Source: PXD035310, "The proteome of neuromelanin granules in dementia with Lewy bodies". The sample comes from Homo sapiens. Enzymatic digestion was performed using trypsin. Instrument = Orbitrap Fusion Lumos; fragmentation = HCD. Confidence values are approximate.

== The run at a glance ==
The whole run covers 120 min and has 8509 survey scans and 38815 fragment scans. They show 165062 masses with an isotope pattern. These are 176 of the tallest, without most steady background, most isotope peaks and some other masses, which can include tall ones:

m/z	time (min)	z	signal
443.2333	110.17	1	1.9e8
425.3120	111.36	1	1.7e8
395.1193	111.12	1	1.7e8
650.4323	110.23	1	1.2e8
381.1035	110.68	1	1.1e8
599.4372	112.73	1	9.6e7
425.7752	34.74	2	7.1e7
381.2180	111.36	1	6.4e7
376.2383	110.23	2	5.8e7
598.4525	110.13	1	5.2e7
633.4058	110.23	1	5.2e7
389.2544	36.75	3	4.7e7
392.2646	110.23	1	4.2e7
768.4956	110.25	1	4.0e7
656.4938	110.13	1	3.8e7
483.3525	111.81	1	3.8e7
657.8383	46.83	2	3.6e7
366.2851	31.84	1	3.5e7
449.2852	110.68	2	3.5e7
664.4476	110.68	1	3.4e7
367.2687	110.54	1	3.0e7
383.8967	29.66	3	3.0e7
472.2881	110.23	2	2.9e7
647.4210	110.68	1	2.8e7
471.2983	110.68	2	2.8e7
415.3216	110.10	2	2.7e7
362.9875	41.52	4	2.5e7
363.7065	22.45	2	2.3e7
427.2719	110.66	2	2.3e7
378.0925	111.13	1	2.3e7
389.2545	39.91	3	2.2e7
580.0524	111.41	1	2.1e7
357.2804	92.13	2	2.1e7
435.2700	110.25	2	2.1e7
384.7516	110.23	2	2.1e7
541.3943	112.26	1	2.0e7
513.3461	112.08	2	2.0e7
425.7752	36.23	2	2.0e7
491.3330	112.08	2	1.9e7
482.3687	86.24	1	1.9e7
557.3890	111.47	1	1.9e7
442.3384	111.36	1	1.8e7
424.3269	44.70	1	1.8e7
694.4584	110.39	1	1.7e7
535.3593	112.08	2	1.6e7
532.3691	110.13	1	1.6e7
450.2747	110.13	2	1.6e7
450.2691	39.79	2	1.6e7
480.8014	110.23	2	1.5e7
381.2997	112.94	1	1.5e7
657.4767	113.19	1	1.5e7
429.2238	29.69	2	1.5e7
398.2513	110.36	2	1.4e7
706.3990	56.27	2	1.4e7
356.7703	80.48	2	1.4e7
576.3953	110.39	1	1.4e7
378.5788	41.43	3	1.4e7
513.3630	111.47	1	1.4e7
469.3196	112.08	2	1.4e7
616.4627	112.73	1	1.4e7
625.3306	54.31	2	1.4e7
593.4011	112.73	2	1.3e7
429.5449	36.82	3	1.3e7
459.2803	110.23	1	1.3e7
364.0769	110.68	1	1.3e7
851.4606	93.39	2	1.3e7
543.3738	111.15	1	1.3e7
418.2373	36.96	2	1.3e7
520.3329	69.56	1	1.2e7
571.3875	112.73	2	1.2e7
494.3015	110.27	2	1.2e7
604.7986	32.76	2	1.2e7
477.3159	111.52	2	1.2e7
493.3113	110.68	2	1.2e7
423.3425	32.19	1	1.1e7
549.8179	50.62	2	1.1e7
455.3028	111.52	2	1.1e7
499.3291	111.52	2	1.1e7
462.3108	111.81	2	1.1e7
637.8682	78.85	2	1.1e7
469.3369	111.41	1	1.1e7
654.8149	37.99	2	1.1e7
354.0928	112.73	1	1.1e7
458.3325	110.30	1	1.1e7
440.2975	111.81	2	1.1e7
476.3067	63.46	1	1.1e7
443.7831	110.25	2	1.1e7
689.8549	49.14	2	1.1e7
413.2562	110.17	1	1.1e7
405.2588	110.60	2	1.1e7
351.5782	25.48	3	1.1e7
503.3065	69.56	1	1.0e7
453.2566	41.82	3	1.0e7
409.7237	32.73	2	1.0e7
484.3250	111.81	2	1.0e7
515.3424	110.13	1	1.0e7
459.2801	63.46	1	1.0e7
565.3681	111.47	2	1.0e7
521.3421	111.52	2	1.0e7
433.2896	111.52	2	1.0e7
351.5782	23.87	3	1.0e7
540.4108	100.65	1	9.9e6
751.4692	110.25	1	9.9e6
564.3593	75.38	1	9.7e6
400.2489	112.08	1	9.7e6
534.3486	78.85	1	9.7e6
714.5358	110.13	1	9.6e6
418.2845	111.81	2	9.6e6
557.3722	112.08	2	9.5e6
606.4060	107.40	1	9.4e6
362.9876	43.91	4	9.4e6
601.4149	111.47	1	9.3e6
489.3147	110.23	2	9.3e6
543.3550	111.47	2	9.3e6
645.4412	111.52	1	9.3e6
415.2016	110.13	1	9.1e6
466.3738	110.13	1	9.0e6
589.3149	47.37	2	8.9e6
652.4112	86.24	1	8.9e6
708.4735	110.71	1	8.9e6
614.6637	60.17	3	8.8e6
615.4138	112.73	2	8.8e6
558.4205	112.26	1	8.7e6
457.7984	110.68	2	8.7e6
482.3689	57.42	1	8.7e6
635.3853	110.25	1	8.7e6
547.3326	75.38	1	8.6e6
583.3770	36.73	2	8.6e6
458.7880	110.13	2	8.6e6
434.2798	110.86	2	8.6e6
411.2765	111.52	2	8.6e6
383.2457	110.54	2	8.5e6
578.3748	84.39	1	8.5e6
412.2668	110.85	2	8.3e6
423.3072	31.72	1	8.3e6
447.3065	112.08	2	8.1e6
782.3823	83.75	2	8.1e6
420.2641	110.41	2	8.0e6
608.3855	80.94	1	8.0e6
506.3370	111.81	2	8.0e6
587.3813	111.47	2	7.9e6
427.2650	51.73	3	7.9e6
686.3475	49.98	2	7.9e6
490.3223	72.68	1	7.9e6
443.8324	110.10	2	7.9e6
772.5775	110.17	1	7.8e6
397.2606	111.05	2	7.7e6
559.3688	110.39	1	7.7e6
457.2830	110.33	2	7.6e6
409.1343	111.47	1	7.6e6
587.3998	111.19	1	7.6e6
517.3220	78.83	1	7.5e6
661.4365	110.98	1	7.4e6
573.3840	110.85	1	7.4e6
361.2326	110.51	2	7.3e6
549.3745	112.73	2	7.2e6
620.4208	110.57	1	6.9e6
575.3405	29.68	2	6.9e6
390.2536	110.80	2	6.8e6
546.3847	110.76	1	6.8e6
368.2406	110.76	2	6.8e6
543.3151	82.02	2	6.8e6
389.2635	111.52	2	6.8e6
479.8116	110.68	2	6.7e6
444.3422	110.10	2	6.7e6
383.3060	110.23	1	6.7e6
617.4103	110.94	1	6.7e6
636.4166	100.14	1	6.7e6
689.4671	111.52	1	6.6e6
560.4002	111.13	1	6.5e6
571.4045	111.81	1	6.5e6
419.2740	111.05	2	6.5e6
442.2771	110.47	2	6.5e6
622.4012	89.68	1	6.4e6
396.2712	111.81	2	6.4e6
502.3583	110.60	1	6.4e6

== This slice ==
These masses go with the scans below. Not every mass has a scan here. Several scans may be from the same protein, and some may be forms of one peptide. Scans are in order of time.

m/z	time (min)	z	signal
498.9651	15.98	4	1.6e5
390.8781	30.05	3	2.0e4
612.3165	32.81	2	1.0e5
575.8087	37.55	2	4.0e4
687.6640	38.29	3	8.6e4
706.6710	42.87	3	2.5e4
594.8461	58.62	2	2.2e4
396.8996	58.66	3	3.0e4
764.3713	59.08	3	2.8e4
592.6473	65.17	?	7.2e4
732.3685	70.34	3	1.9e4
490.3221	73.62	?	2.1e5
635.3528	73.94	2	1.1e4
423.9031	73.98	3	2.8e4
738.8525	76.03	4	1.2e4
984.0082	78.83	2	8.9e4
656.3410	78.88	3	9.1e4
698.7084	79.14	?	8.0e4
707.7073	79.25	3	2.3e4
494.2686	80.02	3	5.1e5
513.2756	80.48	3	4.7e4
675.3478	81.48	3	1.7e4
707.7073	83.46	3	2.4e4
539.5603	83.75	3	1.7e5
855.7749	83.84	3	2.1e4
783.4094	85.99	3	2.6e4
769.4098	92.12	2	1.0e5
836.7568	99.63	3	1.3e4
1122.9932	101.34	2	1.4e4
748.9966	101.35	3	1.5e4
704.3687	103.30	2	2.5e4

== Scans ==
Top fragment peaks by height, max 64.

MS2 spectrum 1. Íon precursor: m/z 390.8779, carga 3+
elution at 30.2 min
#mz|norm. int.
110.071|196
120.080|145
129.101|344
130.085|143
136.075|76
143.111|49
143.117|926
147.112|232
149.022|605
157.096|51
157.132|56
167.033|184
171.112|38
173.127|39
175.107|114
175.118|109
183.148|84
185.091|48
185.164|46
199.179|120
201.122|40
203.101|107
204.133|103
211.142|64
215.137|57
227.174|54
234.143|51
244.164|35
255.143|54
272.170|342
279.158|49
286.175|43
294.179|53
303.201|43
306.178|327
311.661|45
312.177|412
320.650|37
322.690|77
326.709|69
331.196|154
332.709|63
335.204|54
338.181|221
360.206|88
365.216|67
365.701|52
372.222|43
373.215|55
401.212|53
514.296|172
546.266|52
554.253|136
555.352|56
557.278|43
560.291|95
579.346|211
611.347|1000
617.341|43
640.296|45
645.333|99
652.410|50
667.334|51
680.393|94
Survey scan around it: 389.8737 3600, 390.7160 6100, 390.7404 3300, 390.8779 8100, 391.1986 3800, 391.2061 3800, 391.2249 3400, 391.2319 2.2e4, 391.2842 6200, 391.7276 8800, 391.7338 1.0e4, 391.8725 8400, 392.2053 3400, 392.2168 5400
Annotation:
- y1, 147.11
- y2, 244.16
- y3, 372.22
- b2, 201.12
- y1-H2O, 129.10
- y1-NH3, 130.09
- a2, 173.13
Sequence: SLLAPEMGQPK
Match probability: 70%
Other possibilities: something unlisted (30%)

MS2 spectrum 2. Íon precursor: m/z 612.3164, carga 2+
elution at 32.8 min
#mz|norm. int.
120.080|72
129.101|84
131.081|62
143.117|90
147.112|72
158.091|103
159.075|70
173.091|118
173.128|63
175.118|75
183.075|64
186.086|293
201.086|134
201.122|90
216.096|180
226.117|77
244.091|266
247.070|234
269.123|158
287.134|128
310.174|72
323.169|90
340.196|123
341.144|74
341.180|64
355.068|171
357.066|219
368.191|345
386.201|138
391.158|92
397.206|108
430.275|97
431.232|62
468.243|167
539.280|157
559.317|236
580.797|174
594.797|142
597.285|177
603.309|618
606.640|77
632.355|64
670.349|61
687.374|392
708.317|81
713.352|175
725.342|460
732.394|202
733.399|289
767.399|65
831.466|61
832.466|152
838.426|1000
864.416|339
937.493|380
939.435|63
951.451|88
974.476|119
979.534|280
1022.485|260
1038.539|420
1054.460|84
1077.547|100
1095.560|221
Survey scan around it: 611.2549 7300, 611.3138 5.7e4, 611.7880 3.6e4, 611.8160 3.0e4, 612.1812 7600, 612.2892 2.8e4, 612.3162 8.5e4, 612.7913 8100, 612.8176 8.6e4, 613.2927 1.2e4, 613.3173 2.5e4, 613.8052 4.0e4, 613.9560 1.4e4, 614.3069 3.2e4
Annotation:
- y1, 147.11
- y2, 310.17
- y3, 397.21
- y4, 468.24
- y5, 597.29
- y6, 725.34
- y7, 838.43
- y8, 937.49
- y9, 1038.54
- y10, 1095.56
- b2, 186.09
- b3, 287.13
- b4, 386.20
- y1-H2O, 129.10
- y6-NH3, 708.32
- y10-H2O, 1077.55
- y10-H2O 2+, 539.28
- b3-H2O, 269.12
- b4-H2O, 368.19
- a2, 158.09
- parent-H2O 2+, 603.31
- int GT-CO, 131.08
- int GT, 159.08
- int EA-CO, 173.09
- int TV-CO, 173.13
- int EA-H2O, 183.08
- int EA, 201.09
- int TV, 201.12
Sequence: (cam)-AGTVLQEASYK
Match probability: 85%
Other possibilities: something unlisted (15%)

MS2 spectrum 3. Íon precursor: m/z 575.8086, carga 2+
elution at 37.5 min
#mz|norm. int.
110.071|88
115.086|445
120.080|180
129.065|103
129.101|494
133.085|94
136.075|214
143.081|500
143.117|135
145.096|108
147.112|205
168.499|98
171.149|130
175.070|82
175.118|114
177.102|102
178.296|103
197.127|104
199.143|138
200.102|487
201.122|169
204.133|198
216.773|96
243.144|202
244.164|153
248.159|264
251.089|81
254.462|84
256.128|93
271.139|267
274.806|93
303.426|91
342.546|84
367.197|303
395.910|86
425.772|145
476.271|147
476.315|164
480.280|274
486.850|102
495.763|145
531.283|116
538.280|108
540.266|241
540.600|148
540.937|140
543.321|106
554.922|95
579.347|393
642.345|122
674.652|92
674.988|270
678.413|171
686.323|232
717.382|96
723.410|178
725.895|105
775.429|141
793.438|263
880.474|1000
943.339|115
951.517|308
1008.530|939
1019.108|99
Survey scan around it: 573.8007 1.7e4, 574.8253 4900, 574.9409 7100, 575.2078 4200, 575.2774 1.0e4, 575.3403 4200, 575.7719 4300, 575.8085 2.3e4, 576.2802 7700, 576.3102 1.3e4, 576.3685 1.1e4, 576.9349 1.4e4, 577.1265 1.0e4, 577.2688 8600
Annotation: none made
Sequence: unassigned

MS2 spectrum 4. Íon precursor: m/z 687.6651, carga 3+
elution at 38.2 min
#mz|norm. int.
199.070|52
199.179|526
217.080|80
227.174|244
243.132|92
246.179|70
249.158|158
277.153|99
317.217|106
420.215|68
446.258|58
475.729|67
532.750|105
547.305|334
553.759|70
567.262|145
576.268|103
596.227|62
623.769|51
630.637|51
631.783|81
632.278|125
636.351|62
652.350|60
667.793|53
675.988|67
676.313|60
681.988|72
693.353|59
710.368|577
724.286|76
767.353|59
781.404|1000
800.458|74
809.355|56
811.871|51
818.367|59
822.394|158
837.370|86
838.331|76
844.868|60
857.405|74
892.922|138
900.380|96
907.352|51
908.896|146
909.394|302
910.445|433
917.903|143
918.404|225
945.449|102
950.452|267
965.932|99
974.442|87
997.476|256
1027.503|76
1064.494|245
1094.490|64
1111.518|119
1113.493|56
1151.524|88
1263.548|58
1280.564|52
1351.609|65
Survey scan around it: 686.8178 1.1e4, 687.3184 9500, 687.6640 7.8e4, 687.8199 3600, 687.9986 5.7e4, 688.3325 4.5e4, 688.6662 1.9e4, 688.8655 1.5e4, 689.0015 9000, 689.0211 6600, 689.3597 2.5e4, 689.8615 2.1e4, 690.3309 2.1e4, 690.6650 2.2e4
Annotation:
- y2, 246.18
- y3, 317.22
- y4, 446.26
- y5, 547.31
- y6, 710.37
- y7, 781.40
- y8, 910.45
- y9, 997.48
- y10, 1111.52
- y16 2+, 917.90
- y17 2+, 974.44
- b2, 227.17
- b6, 693.35
- b7, 822.39
- b8, 950.45
- b8 2+, 475.73
- b9, 1064.49
- b9 2+, 532.75
- b10, 1151.52
- b10 2+, 576.27
- b11, 1280.56
- b12, 1351.61
- y10-NH3, 1094.49
- y14-NH3 2+, 809.36
- y15-NH3 2+, 844.87
- y16-H2O 2+, 908.90
- y16-NH3 2+, 909.39
- y17-NH3 2+, 965.93
- b10-H2O 2+, 567.26
- b11-NH3, 1263.55
- b11-H2O 2+, 631.78
- b11-NH3 2+, 632.28
- b12-NH3 2+, 667.79
- a2, 199.18
- parent-NH3 3+, 681.99
- int SE-H2O, 199.07
- int SE, 217.08
- int LE, 243.13
- y16 2+ 13C, 918.40
Sequence: LLEAHEEQNSEAYTEAVK
Match probability: 99%

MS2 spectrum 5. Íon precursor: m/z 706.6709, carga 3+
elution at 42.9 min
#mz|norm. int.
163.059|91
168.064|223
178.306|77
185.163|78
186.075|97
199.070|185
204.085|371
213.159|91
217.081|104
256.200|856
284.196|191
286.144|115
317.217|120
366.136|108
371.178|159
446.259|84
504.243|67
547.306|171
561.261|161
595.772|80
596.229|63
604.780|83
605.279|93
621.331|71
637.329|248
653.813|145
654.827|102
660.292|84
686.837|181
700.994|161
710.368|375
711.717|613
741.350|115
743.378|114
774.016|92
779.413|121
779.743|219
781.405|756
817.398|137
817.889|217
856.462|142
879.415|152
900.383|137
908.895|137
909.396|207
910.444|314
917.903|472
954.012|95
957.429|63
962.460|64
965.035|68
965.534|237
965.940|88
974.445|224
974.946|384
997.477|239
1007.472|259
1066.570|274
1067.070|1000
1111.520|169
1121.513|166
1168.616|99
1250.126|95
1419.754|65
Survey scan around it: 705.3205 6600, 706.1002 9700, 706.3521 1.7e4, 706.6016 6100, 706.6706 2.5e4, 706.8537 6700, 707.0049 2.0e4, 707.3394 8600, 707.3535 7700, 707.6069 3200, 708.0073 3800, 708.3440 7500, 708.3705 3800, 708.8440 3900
Against scan 4, the neutral mass is about 57.02 Da heavier. Shared peaks include scan 4's y5, y6, y7, y8, y9, y10, y16 2+ and y17 2+. Shifted by that mass, divided by the ion's charge: that scan's b2 to 284.20, b7 to 879.42, b8 to 1007.47, b8 2+ to 504.24, b9 to 1121.51.
Annotation:
- y3, 317.22
- y4, 446.26
- y5, 547.31
- y6, 710.37
- y7, 781.41
- y8, 910.44
- y9, 997.48
- y10, 1111.52
- y16 2+, 917.90
- y17 2+, 974.45
- b2, 284.20
- b5, 621.33
- b7, 879.42
- b8, 1007.47
- b8 2+, 504.24
- b9, 1121.51
- b9 2+, 561.26
- b10 2+, 604.78
- y16-H2O 2+, 908.90
- y16-NH3 2+, 909.40
- y17-NH3 2+, 965.94
- b10-H2O 2+, 595.77
- b11-H2O 2+, 660.29
- a2, 256.20
- parent-NH3 3+, 700.99
- int SE-H2O, 199.07
- int SE, 217.08
- b10 2+ 13C, 605.28
- y17 2+ 13C, 974.95
Sequence: (cam)-LLEAHEEQNSEAYTEAVK
Match probability: 55%
Other possibilities: something unlisted (45%)

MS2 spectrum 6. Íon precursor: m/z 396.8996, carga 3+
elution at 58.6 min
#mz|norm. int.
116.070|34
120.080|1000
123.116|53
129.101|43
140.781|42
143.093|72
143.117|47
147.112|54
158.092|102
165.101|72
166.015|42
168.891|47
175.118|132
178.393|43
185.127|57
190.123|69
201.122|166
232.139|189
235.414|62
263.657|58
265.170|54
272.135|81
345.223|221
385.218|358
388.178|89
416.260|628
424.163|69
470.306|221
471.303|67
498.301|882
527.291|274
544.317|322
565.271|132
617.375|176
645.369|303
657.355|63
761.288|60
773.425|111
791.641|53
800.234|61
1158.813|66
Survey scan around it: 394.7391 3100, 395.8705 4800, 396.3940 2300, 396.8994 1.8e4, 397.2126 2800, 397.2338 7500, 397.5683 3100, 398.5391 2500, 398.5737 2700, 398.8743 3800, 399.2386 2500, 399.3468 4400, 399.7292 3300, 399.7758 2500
Annotation:
- y1, 175.12
- y2, 232.14
- y3, 345.22
- y4, 416.26
- y5, 544.32
- b2, 272.14
- b3, 385.22
- b4, 498.30
- b5, 645.37
- b6, 773.43
- y1-NH3, 158.09
- y5-NH3, 527.29
- a4, 470.31
- a5, 617.38
- int AL, 185.13
- F immonium, 120.08
Sequence: RDLLFQALGR
Match probability: 99%

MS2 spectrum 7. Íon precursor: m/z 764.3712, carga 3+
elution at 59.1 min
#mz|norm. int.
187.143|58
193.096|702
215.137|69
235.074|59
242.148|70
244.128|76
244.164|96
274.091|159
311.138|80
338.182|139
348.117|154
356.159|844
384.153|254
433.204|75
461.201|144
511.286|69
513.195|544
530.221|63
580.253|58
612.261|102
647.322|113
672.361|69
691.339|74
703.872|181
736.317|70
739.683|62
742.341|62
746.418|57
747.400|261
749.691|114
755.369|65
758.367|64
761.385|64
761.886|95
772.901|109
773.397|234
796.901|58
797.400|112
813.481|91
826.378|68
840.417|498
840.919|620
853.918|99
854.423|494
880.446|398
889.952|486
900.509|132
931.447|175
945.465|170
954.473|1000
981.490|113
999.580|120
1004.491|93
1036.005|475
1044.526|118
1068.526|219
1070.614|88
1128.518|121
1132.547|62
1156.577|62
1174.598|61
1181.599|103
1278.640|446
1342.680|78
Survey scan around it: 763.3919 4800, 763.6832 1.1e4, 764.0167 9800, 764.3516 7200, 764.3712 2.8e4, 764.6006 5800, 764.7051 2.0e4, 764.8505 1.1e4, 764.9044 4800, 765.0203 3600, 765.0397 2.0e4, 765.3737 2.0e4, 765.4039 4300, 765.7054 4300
Annotation:
- y2, 338.18
- y7, 931.45
- y8, 1044.53
- y9, 1181.60
- y10, 1278.64
- y11 2+, 703.87
- y12 2+, 761.39
- y13 2+, 796.90
- y14 2+, 840.42
- y15 2+, 889.95
- y16 2+, 954.47
- y17 2+, 1036.01
- b2, 384.15
- b3, 513.20
- b4, 612.26
- y16-H2O 2+, 945.47
- a1, 193.10
- a2, 356.16
- parent-H2O 3+, 758.37
- int LT-CO, 187.14
- int LT, 215.14
- int DK, 244.13
- y12 2+ 13C, 761.89
- y14 2+ 13C, 840.92
Sequence: (cam)-YYEVSADKPHLSYLTEYR
Match probability: 80%
Other possibilities: something unlisted (20%)

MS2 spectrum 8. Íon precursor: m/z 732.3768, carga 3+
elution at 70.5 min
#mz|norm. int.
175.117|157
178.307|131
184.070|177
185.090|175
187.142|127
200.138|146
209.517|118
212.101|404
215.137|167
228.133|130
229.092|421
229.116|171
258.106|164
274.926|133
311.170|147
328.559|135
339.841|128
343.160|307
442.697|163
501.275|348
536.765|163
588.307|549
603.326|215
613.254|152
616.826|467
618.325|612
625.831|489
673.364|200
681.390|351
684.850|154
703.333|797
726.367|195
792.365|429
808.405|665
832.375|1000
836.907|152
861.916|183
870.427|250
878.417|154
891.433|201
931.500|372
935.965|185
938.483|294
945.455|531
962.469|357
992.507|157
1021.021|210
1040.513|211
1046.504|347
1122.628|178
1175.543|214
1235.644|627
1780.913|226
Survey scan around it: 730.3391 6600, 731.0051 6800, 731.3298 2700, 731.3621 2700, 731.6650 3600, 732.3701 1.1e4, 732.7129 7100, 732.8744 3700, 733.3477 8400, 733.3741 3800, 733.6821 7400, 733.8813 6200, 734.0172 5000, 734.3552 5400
Annotation:
- y1, 175.12
- y4, 501.28
- y5, 588.31
- y6, 703.33
- y7, 832.38
- y8, 945.46
- y9, 1046.50
- y10, 1175.54
- y16 2+, 935.97
- y17 2+, 992.51
- y18 2+, 1021.02
- b2, 212.10
- b6, 681.39
- b11 2+, 625.83
- b11-H2O 2+, 616.83
- b12-H2O 2+, 673.36
- parent-H2O 3+, 726.37
- int SP, 185.09
- int TL-CO, 187.14
- int TL, 215.14
- int ID, 229.12
Sequence: (cam)-PGIDKLPIEETLEDSPQTR
Match probability: 60%
Other possibilities: something unlisted (40%)

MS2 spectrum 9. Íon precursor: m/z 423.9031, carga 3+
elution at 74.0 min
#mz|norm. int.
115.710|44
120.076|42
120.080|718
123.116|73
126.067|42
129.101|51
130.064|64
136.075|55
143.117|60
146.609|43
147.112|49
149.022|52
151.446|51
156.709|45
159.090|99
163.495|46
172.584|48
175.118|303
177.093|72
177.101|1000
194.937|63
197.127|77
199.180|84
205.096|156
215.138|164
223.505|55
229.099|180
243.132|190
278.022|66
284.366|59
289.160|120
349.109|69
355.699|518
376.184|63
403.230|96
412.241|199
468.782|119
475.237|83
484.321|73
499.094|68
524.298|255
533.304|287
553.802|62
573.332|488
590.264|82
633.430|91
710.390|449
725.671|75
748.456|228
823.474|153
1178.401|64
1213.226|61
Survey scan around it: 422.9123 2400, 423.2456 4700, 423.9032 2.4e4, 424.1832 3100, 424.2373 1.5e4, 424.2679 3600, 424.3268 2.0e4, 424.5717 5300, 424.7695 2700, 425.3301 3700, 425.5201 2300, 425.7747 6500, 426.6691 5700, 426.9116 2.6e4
Annotation:
- y1, 175.12
- y3, 403.23
- y5, 573.33
- y6, 710.39
- y6 2+, 355.70
- y7, 823.47
- y7 2+, 412.24
- y8 2+, 468.78
- y9 2+, 533.30
- b2, 205.10
- y9-H2O 2+, 524.30
- a2, 177.10
- int EI-CO, 215.14
- int EI, 243.13
- F immonium, 120.08
Sequence: GFEIIHGLLDR
Match probability: 99%

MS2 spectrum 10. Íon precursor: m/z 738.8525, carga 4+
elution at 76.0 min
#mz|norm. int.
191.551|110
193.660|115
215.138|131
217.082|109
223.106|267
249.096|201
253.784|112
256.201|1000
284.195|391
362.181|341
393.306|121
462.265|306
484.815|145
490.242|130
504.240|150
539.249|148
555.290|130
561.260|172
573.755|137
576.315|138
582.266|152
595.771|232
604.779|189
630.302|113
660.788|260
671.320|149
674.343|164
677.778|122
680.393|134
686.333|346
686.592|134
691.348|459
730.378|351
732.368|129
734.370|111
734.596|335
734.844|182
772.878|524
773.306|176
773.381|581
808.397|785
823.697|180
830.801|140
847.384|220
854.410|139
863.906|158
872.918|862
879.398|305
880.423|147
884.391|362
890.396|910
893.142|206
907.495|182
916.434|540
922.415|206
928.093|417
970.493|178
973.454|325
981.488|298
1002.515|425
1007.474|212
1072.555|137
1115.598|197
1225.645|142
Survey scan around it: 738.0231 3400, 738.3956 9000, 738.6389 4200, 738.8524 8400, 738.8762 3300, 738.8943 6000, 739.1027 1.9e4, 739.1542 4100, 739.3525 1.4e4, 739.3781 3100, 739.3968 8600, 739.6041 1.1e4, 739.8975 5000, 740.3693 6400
Annotation:
- y4, 462.27
- y8, 981.49
- y12 2+, 691.35
- y13 2+, 772.88
- y14 2+, 808.40
- y15 2+, 872.92
- y16 2+, 916.43
- y17 2+, 973.45
- y21 3+, 823.70
- y22 3+, 847.38
- y23 3+, 890.40
- y24 3+, 928.09
- b2, 284.20
- b8, 1007.47
- b8 2+, 504.24
- b9 2+, 561.26
- b10 2+, 604.78
- y15-H2O 2+, 863.91
- b6-H2O, 732.37
- b10-H2O 2+, 595.77
- b11-NH3 2+, 660.79
- a2, 256.20
- parent-NH3 4+, 734.60
- int SE, 217.08
- parent-NH3 4+ 13C, 734.84
- y13 2+ 13C, 773.38
Sequence: (cam)-LLEAHEEQNSEAYTEAVKEFDSISR
Match probability: 30%
Other possibilities: something unlisted (70%)

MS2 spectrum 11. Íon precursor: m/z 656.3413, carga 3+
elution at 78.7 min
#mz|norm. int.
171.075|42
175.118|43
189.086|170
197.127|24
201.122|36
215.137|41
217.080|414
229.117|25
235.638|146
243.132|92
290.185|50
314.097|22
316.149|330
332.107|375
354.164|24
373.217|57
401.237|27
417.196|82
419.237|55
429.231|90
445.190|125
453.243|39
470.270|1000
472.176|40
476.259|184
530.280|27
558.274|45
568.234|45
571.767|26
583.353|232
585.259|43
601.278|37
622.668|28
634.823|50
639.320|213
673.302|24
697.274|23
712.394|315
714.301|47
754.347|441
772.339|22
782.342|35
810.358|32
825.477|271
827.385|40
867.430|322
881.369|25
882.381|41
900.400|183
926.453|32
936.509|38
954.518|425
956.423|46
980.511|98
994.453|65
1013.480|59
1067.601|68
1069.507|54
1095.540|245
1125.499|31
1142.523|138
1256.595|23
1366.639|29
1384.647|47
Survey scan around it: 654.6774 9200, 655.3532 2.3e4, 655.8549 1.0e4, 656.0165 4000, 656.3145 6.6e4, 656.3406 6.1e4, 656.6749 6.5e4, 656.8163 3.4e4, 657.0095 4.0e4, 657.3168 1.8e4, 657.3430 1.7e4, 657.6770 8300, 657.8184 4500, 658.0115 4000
Annotation:
- y1, 175.12
- y3, 373.22
- y4, 470.27
- y4 2+, 235.64
- y5, 583.35
- y6, 712.39
- y7, 825.48
- y8, 954.52
- y9, 1067.60
- b2, 217.08
- b3, 316.15
- b4, 429.23
- b6, 601.28
- b8, 772.34
- b9, 900.40
- b10, 1013.48
- b11, 1142.52
- b13, 1384.65
- y4-NH3, 453.24
- y8-H2O, 936.51
- b9-H2O, 882.38
- b11-NH3, 1125.50
- b13-H2O, 1366.64
- a2, 189.09
- a4, 401.24
- int EV-CO, 201.12
- int IE-CO, 215.14
- int EV, 229.12
- int IE, 243.13
Sequence: SEVIGDGNQIEIEIPPTR
Match probability: 99%

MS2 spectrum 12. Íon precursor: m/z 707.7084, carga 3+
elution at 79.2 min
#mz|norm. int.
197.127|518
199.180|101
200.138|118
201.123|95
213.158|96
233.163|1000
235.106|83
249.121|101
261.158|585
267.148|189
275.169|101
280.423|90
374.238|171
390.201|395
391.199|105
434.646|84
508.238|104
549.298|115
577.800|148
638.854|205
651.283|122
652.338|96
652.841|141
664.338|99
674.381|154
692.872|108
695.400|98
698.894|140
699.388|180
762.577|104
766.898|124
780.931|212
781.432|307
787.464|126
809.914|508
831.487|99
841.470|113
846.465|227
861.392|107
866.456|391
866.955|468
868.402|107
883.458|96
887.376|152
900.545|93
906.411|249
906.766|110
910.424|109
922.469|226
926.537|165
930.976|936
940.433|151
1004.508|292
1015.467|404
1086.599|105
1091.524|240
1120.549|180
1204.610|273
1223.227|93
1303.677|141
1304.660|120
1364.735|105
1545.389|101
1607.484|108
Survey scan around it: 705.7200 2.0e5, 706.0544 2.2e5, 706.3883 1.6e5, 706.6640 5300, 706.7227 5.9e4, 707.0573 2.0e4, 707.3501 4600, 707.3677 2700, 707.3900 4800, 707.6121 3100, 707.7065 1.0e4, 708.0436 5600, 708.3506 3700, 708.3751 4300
Annotation:
- y3, 275.17
- y4, 374.24
- y9, 906.41
- y10, 1091.52
- y11, 1204.61
- y12, 1303.68
- y12 2+, 652.34
- y15 2+, 809.91
- y16 2+, 866.46
- y17 2+, 930.98
- y18 2+, 1004.51
- b2, 261.16
- b3, 390.20
- y2-H2O, 200.14
- y2-NH3, 201.12
- y17-NH3 2+, 922.47
- a2, 233.16
- int IV, 213.16
- y12 2+ 13C, 652.84
- y16 2+ 13C, 866.96
Sequence: LFEISDIVIK(cam)DSNTDVGAK
Match probability: 70%
Other possibilities: something unlisted (30%)

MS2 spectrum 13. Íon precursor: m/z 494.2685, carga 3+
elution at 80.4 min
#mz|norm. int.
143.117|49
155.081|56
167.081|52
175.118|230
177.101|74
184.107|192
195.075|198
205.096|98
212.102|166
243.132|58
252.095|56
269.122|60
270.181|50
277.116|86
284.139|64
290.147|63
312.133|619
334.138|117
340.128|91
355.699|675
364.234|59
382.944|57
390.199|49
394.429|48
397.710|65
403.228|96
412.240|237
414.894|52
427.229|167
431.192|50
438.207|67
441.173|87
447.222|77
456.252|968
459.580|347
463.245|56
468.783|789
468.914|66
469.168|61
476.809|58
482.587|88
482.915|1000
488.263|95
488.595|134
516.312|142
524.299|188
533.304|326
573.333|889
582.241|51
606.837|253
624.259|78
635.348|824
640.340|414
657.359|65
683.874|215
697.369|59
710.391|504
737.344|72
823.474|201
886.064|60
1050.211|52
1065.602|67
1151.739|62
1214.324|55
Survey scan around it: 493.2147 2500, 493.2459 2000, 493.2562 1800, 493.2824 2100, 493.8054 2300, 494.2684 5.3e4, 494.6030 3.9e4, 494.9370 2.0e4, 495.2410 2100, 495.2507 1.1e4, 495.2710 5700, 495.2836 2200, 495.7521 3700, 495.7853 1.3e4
Compared with scan 9, the neutral mass is about 211.10 Da heavier. Recurring here: scan 9's y3, y5, y6, y6 2+, y7, y7 2+, y8 2+ and y9 2+.
Annotation:
- y1, 175.12
- y2, 290.15
- y3, 403.23
- y4, 516.31
- y5, 573.33
- y6, 710.39
- y6 2+, 355.70
- y7, 823.47
- y7 2+, 412.24
- y8 2+, 468.78
- y9, 1065.60
- y9 2+, 533.30
- y10 2+, 606.84
- y11 2+, 635.35
- y12 2+, 683.87
- y12 3+, 456.25
- b2, 212.10
- b3, 269.12
- y9-H2O 2+, 524.30
- b2-NH3, 195.08
- b3-NH3, 252.10
- a2, 184.11
- parent-H2O 3+, 488.26
- parent-NH3 3+, 488.60
- int PG, 155.08
- int GF-CO, 177.10
- int GF, 205.10
- int EI, 243.13
- int FE, 277.12
- int GFE, 334.14
- int IIH, 364.23
- int FEI, 390.20
- int PGFE, 431.19
- int GFEI, 447.22
- int PGFEII, 657.36
Sequence: NPGFEIIHGLLDR
Match probability: 99%

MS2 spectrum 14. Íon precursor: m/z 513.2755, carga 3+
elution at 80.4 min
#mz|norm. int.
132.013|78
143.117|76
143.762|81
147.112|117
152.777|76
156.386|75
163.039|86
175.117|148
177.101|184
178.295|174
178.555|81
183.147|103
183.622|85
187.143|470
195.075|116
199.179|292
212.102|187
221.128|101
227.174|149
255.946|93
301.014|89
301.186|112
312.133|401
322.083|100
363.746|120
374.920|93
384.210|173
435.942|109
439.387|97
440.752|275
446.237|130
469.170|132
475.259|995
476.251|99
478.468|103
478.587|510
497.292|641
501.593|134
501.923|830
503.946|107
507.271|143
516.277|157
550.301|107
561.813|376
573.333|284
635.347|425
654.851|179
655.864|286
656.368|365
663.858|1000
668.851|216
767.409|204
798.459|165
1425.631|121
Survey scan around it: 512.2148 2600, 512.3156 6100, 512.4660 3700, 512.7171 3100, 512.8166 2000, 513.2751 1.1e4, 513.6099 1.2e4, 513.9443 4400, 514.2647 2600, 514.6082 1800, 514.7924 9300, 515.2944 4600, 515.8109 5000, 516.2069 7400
Relative to scan 13, the neutral mass is about 57.02 Da heavier. Shared peaks include scan 13's b2, y1 and y5. Moved by the same mass, divided by the ion's charge: that scan's y6 to 767.41, y6 2+ to 384.21, y7 2+ to 440.75, y8 2+ to 497.29, y9 2+ to 561.81.
Annotation:
- y1, 175.12
- y5, 573.33
- y6, 767.41
- y6 2+, 384.21
- y7 2+, 440.75
- y8 2+, 497.29
- y9 2+, 561.81
- y10 2+, 635.35
- y11 2+, 663.86
- y12 3+, 475.26
- b2, 212.10
- y11-H2O 2+, 654.85
- b2-NH3, 195.08
- parent-H2O 3+, 507.27
Sequence: NPGFEIIH(cam)GLLDR
Match probability: 70%
Other possibilities: something unlisted (30%)

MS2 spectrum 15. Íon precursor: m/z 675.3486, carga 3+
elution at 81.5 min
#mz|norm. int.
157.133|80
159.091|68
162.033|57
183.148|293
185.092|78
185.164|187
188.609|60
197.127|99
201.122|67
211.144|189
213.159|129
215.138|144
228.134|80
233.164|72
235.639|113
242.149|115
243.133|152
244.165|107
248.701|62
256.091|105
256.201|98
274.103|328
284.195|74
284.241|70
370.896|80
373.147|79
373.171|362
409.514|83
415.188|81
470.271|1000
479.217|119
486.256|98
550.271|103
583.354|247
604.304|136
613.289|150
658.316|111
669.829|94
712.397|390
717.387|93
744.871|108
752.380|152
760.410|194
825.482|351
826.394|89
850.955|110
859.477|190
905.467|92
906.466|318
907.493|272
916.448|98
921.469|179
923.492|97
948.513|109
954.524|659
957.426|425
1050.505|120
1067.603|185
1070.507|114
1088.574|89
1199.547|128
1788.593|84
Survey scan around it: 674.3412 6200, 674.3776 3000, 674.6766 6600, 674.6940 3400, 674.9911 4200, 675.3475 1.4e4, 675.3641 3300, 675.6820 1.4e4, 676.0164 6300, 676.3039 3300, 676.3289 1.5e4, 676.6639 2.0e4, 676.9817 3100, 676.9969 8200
Relative to scan 11, the neutral mass is about 57.02 Da heavier. Shared peaks include scan 11's y4, y4 2+, y5, y6, y7, y8 and y9. Moved by the same mass: scan 11's b2 to 274.10, b3 to 373.17, b4 to 486.26, b9 to 957.43, b10 to 1070.51.
Annotation:
- y4, 470.27
- y4 2+, 235.64
- y5, 583.35
- y6, 712.40
- y7, 825.48
- y8, 954.52
- y9, 1067.60
- b2, 274.10
- b3, 373.17
- b4, 486.26
- b9, 957.43
- b10, 1070.51
- b11, 1199.55
- b2-H2O, 256.09
- int IP-CO, 183.15
- int VI-CO, 185.16
- int IP, 211.14
- int VI, 213.16
- int IE-CO, 215.14
- int QI, 242.15
- int IE, 243.13
Sequence: (cam)-SEVIGDGNQIEIEIPPTR
Match probability: 65%
Other possibilities: SE(cam)VIGDGNQIEIEIPPTR (5%); something unlisted (30%)
These differ only in where the modification sits.

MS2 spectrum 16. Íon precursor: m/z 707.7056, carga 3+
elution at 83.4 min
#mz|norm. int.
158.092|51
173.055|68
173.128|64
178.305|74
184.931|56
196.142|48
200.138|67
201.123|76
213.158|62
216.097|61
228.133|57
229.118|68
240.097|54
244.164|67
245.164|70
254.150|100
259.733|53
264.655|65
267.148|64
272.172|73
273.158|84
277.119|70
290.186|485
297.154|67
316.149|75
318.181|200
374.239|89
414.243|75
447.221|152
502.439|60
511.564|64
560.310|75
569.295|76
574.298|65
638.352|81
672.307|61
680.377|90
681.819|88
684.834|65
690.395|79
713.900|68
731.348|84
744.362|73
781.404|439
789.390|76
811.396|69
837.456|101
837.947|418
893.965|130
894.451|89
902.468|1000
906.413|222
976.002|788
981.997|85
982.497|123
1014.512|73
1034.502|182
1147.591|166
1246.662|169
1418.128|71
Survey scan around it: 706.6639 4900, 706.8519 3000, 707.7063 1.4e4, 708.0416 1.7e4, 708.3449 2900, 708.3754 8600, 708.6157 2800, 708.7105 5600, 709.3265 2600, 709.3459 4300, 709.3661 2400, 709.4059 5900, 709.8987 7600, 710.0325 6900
Annotation:
- y4, 374.24
- y9, 906.41
- y10, 1034.50
- y11, 1147.59
- y11 2+, 574.30
- y12, 1246.66
- y13 2+, 680.38
- y15 2+, 781.40
- y16 2+, 837.95
- y17 2+, 902.47
- y18 2+, 976.00
- b2, 318.18
- b3, 447.22
- b4, 560.31
- y2-H2O, 200.14
- y2-NH3, 201.12
- b6-H2O, 744.36
- a2, 290.19
- int IV, 213.16
- int NT, 216.10
- int VGA, 228.13
- int DI, 229.12
- int FE, 277.12
- int ISD, 316.15
Sequence: (cam)-LFEISDIVIKDSNTDVGAK
Match probability: 75%
Other possibilities: something unlisted (25%)

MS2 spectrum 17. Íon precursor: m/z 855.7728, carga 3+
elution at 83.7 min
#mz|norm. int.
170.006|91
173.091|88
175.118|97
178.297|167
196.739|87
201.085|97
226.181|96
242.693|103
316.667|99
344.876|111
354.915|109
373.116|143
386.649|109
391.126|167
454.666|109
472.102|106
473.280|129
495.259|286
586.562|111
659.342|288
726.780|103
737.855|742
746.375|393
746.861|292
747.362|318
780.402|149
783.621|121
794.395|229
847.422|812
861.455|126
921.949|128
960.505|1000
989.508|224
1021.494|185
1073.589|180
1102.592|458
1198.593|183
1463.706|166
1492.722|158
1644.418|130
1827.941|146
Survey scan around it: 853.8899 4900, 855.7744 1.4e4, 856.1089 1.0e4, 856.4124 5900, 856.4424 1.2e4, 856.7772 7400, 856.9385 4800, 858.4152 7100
Annotation:
- y1, 175.12
- y4, 473.28
- y6, 659.34
- y7, 746.38
- y8, 847.42
- y9, 960.51
- y10, 1073.59
- y13, 1463.71
- b7, 861.46
- b8, 989.51
- b8 2+, 495.26
- b9, 1102.59
- b12, 1492.72
- b12 2+, 746.86
- b12-H2O 2+, 737.86
- b13-H2O 2+, 794.40
- int C(cam)ET-H2O, 373.12
- int C(cam)ET, 391.13
- b12 2+ 13C, 747.36
Sequence: (cam)-IPQSHIQQIC(cam)ETILTSGENLAR
Match probability: 15%
Other possibilities: IPQSH(cam)IQQIC(cam)ETILTSGENLAR (15%); something unlisted (70%)
These differ only in where the modification sits.

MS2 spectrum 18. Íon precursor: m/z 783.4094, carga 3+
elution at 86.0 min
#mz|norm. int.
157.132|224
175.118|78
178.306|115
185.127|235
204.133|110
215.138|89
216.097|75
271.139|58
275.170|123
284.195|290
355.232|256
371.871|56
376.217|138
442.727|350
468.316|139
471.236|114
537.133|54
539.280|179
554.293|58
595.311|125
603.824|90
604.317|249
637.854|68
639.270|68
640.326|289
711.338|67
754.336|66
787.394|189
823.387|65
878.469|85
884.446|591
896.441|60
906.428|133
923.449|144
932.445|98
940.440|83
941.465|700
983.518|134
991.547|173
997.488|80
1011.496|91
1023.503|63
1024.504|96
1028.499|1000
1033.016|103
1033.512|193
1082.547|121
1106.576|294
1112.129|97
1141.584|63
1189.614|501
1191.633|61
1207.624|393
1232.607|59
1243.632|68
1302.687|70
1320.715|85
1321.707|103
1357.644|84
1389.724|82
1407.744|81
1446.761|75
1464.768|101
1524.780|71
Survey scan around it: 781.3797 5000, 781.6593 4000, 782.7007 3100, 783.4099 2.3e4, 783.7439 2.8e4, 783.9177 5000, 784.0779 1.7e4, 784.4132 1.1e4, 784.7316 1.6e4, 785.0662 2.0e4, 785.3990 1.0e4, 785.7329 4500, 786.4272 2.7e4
Annotation: none made
Sequence: not identified

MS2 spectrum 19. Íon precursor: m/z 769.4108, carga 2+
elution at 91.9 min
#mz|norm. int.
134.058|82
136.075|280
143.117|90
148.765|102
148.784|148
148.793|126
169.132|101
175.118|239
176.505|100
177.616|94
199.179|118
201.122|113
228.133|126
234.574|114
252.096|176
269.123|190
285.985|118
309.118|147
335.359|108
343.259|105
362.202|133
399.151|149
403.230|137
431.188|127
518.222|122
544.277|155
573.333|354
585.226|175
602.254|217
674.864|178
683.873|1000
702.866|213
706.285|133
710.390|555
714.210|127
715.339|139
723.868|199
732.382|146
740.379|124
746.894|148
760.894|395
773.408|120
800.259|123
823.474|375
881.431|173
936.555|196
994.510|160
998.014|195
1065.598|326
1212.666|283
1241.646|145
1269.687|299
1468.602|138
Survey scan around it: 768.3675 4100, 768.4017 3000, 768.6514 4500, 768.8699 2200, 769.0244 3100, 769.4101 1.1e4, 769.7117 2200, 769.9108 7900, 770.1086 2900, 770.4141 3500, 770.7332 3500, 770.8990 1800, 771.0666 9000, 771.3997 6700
Annotation:
- y1, 175.12
- y3, 403.23
- y5, 573.33
- y6, 710.39
- y7, 823.47
- y8, 936.56
- y9, 1065.60
- y10, 1212.67
- y11, 1269.69
- y12 2+, 683.87
- b2, 269.12
- b5, 602.25
- b6, 715.34
- y12-H2O 2+, 674.86
- b2-NH3, 252.10
- b3-NH3, 309.12
- b5-NH3, 585.23
- parent-NH3 2+, 760.89
- int PGFE, 431.19
- int PGFEI, 544.28
Sequence: (cam)-NPGFEIIHGLLDR
Match probability: 50%
Other possibilities: something unlisted (50%)

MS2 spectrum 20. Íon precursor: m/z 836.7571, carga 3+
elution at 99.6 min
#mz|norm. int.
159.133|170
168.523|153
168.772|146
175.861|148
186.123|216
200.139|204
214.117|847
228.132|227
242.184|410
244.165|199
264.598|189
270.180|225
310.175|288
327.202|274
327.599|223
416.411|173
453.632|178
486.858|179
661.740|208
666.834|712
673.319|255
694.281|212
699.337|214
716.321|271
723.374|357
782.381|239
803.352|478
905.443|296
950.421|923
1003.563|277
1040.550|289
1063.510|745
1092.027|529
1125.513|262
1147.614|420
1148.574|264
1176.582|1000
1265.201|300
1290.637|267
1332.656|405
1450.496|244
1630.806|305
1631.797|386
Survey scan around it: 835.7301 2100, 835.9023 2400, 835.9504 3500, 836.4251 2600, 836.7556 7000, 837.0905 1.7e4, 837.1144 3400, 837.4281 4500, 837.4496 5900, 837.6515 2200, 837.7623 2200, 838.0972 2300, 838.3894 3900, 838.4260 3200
Annotation:
- y2, 310.18
- y6, 716.32
- y7, 803.35
- y8, 950.42
- y9, 1063.51
- y10, 1176.58
- y11, 1290.64
- y15, 1630.81
- b2, 214.12
- b3, 327.20
- b12, 1332.66
- b12 2+, 666.83
- b13 2+, 723.37
- a2, 186.12
- int NI-CO, 200.14
- int NI, 228.13
- int GLV, 270.18
- y15 13C, 1631.80
Sequence: (cam)-VGLVEWHPTAANILFSAGYDYK
Match probability: 35%
Other possibilities: something unlisted (65%)

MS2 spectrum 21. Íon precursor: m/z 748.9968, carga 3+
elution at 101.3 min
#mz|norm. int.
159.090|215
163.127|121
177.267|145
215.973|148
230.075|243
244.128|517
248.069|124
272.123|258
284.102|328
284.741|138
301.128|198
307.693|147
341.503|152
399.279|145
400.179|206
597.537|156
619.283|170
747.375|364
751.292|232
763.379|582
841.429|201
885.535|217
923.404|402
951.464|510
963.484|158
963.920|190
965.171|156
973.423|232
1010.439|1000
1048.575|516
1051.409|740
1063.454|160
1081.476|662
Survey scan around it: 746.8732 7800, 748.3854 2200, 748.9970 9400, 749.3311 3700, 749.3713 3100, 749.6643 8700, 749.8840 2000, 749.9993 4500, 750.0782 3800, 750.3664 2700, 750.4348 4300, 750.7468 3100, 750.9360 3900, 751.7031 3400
Annotation:
- y7, 763.38
- y8, 923.40
- y9, 1010.44
- y10, 1081.48
- b2, 301.13
- b8, 1051.41
- y17-H2O 2+, 963.92
- b2-NH3, 284.10
- int SC(cam), 248.07
- int PFDDFE, 751.29
- W immonium, 159.09
Sequence: WNPFDDFEIASC(cam)SEDATIK
Match probability: 90%

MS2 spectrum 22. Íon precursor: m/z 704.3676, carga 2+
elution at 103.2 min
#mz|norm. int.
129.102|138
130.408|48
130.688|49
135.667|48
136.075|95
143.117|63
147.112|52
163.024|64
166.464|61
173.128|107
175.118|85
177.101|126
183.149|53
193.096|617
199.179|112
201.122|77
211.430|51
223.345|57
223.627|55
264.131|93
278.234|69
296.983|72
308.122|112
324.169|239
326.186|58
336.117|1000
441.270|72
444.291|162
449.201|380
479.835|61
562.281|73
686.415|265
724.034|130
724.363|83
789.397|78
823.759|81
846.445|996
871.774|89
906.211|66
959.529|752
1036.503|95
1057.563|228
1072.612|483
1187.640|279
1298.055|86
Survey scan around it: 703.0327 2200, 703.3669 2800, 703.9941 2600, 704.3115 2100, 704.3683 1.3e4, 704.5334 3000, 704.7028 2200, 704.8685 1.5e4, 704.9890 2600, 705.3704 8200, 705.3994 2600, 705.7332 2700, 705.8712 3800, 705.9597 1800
Annotation:
- y1, 175.12
- y4, 444.29
- y6, 686.42
- y7, 846.45
- y8, 959.53
- y9, 1072.61
- y10, 1187.64
- b2, 336.12
- b3, 449.20
- b4, 562.28
- a1, 193.10
- a2, 308.12
- Y immonium, 136.08
Sequence: (cam)-YDLLC(cam)LEGLVR
Match probability: 85%
Other possibilities: something unlisted (15%)

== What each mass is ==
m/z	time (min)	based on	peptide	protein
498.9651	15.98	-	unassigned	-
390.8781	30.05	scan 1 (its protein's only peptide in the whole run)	SLLAPEMGQPK (uncertain)	BSND, if the peptide is right (rests on one peptide)
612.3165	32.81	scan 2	(cam)-AGTVLQEASYK	CORO2A
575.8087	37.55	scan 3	unassigned	-
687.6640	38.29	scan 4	LLEAHEEQNSEAYTEAVK	NAPB
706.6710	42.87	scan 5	(cam)-LLEAHEEQNSEAYTEAVK (uncertain)	NAPB, if the peptide is right
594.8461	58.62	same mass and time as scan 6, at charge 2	RDLLFQALGR	FARSB
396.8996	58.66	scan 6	RDLLFQALGR	FARSB
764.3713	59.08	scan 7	(cam)-YYEVSADKPHLSYLTEYR (uncertain)	CORO2A, if the peptide is right
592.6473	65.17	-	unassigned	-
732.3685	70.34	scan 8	(cam)-PGIDKLPIEETLEDSPQTR (uncertain)	APPL1, if the peptide is right
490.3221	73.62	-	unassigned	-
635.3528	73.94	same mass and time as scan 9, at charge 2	GFEIIHGLLDR	FARSB
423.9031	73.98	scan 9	GFEIIHGLLDR	FARSB
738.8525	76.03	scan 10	(cam)-LLEAHEEQNSEAYTEAVKEFDSISR (only a guess)	NAPB, if the peptide is right
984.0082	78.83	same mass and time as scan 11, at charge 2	SEVIGDGNQIEIEIPPTR	FARSB
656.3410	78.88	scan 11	SEVIGDGNQIEIEIPPTR	FARSB
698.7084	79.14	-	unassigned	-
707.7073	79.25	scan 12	LFEISDIVIK(cam)DSNTDVGAK (uncertain)	FARSB, if the peptide is right
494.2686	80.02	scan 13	NPGFEIIHGLLDR	FARSB
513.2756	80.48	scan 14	NPGFEIIH(cam)GLLDR (uncertain)	FARSB, if the peptide is right
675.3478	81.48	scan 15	(cam)-SEVIGDGNQIEIEIPPTR (uncertain)	FARSB, if the peptide is right
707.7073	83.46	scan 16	(cam)-LFEISDIVIKDSNTDVGAK (uncertain)	FARSB, if the peptide is right
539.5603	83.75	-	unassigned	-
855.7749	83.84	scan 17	(cam)-IPQSHIQQIC(cam)ETILTSGENLAR (only a guess)	LANCL1, if the peptide is right
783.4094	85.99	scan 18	unassigned	-
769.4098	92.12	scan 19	(cam)-NPGFEIIHGLLDR (only a guess)	FARSB, if the peptide is right
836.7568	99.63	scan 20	(cam)-VGLVEWHPTAANILFSAGYDYK (only a guess)	CORO2A, if the peptide is right
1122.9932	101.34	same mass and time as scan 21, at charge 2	WNPFDDFEIASC(cam)SEDATIK	CORO2A
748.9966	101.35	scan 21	WNPFDDFEIASC(cam)SEDATIK	CORO2A
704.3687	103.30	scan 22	(cam)-YDLLC(cam)LEGLVR	FARSB

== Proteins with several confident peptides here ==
- Scans 2 and 21: 2 peptides of Coronin-2A (CORO2A, Q92828). These scans cover residues 90-108 and 211-221 of its 525 residues. Scans 7 and 20 may belong here too.
- Scans 6, 9, 11, 13 and 22: 5 peptides of Phenylalanine--tRNA ligase beta subunit (FARSB, Q9NSD9). These scans cover residues 8-17, 72-82, 338-355 and 505-517 of its 589 residues. Scans 12, 14, 15, 16 and 19 may belong here too.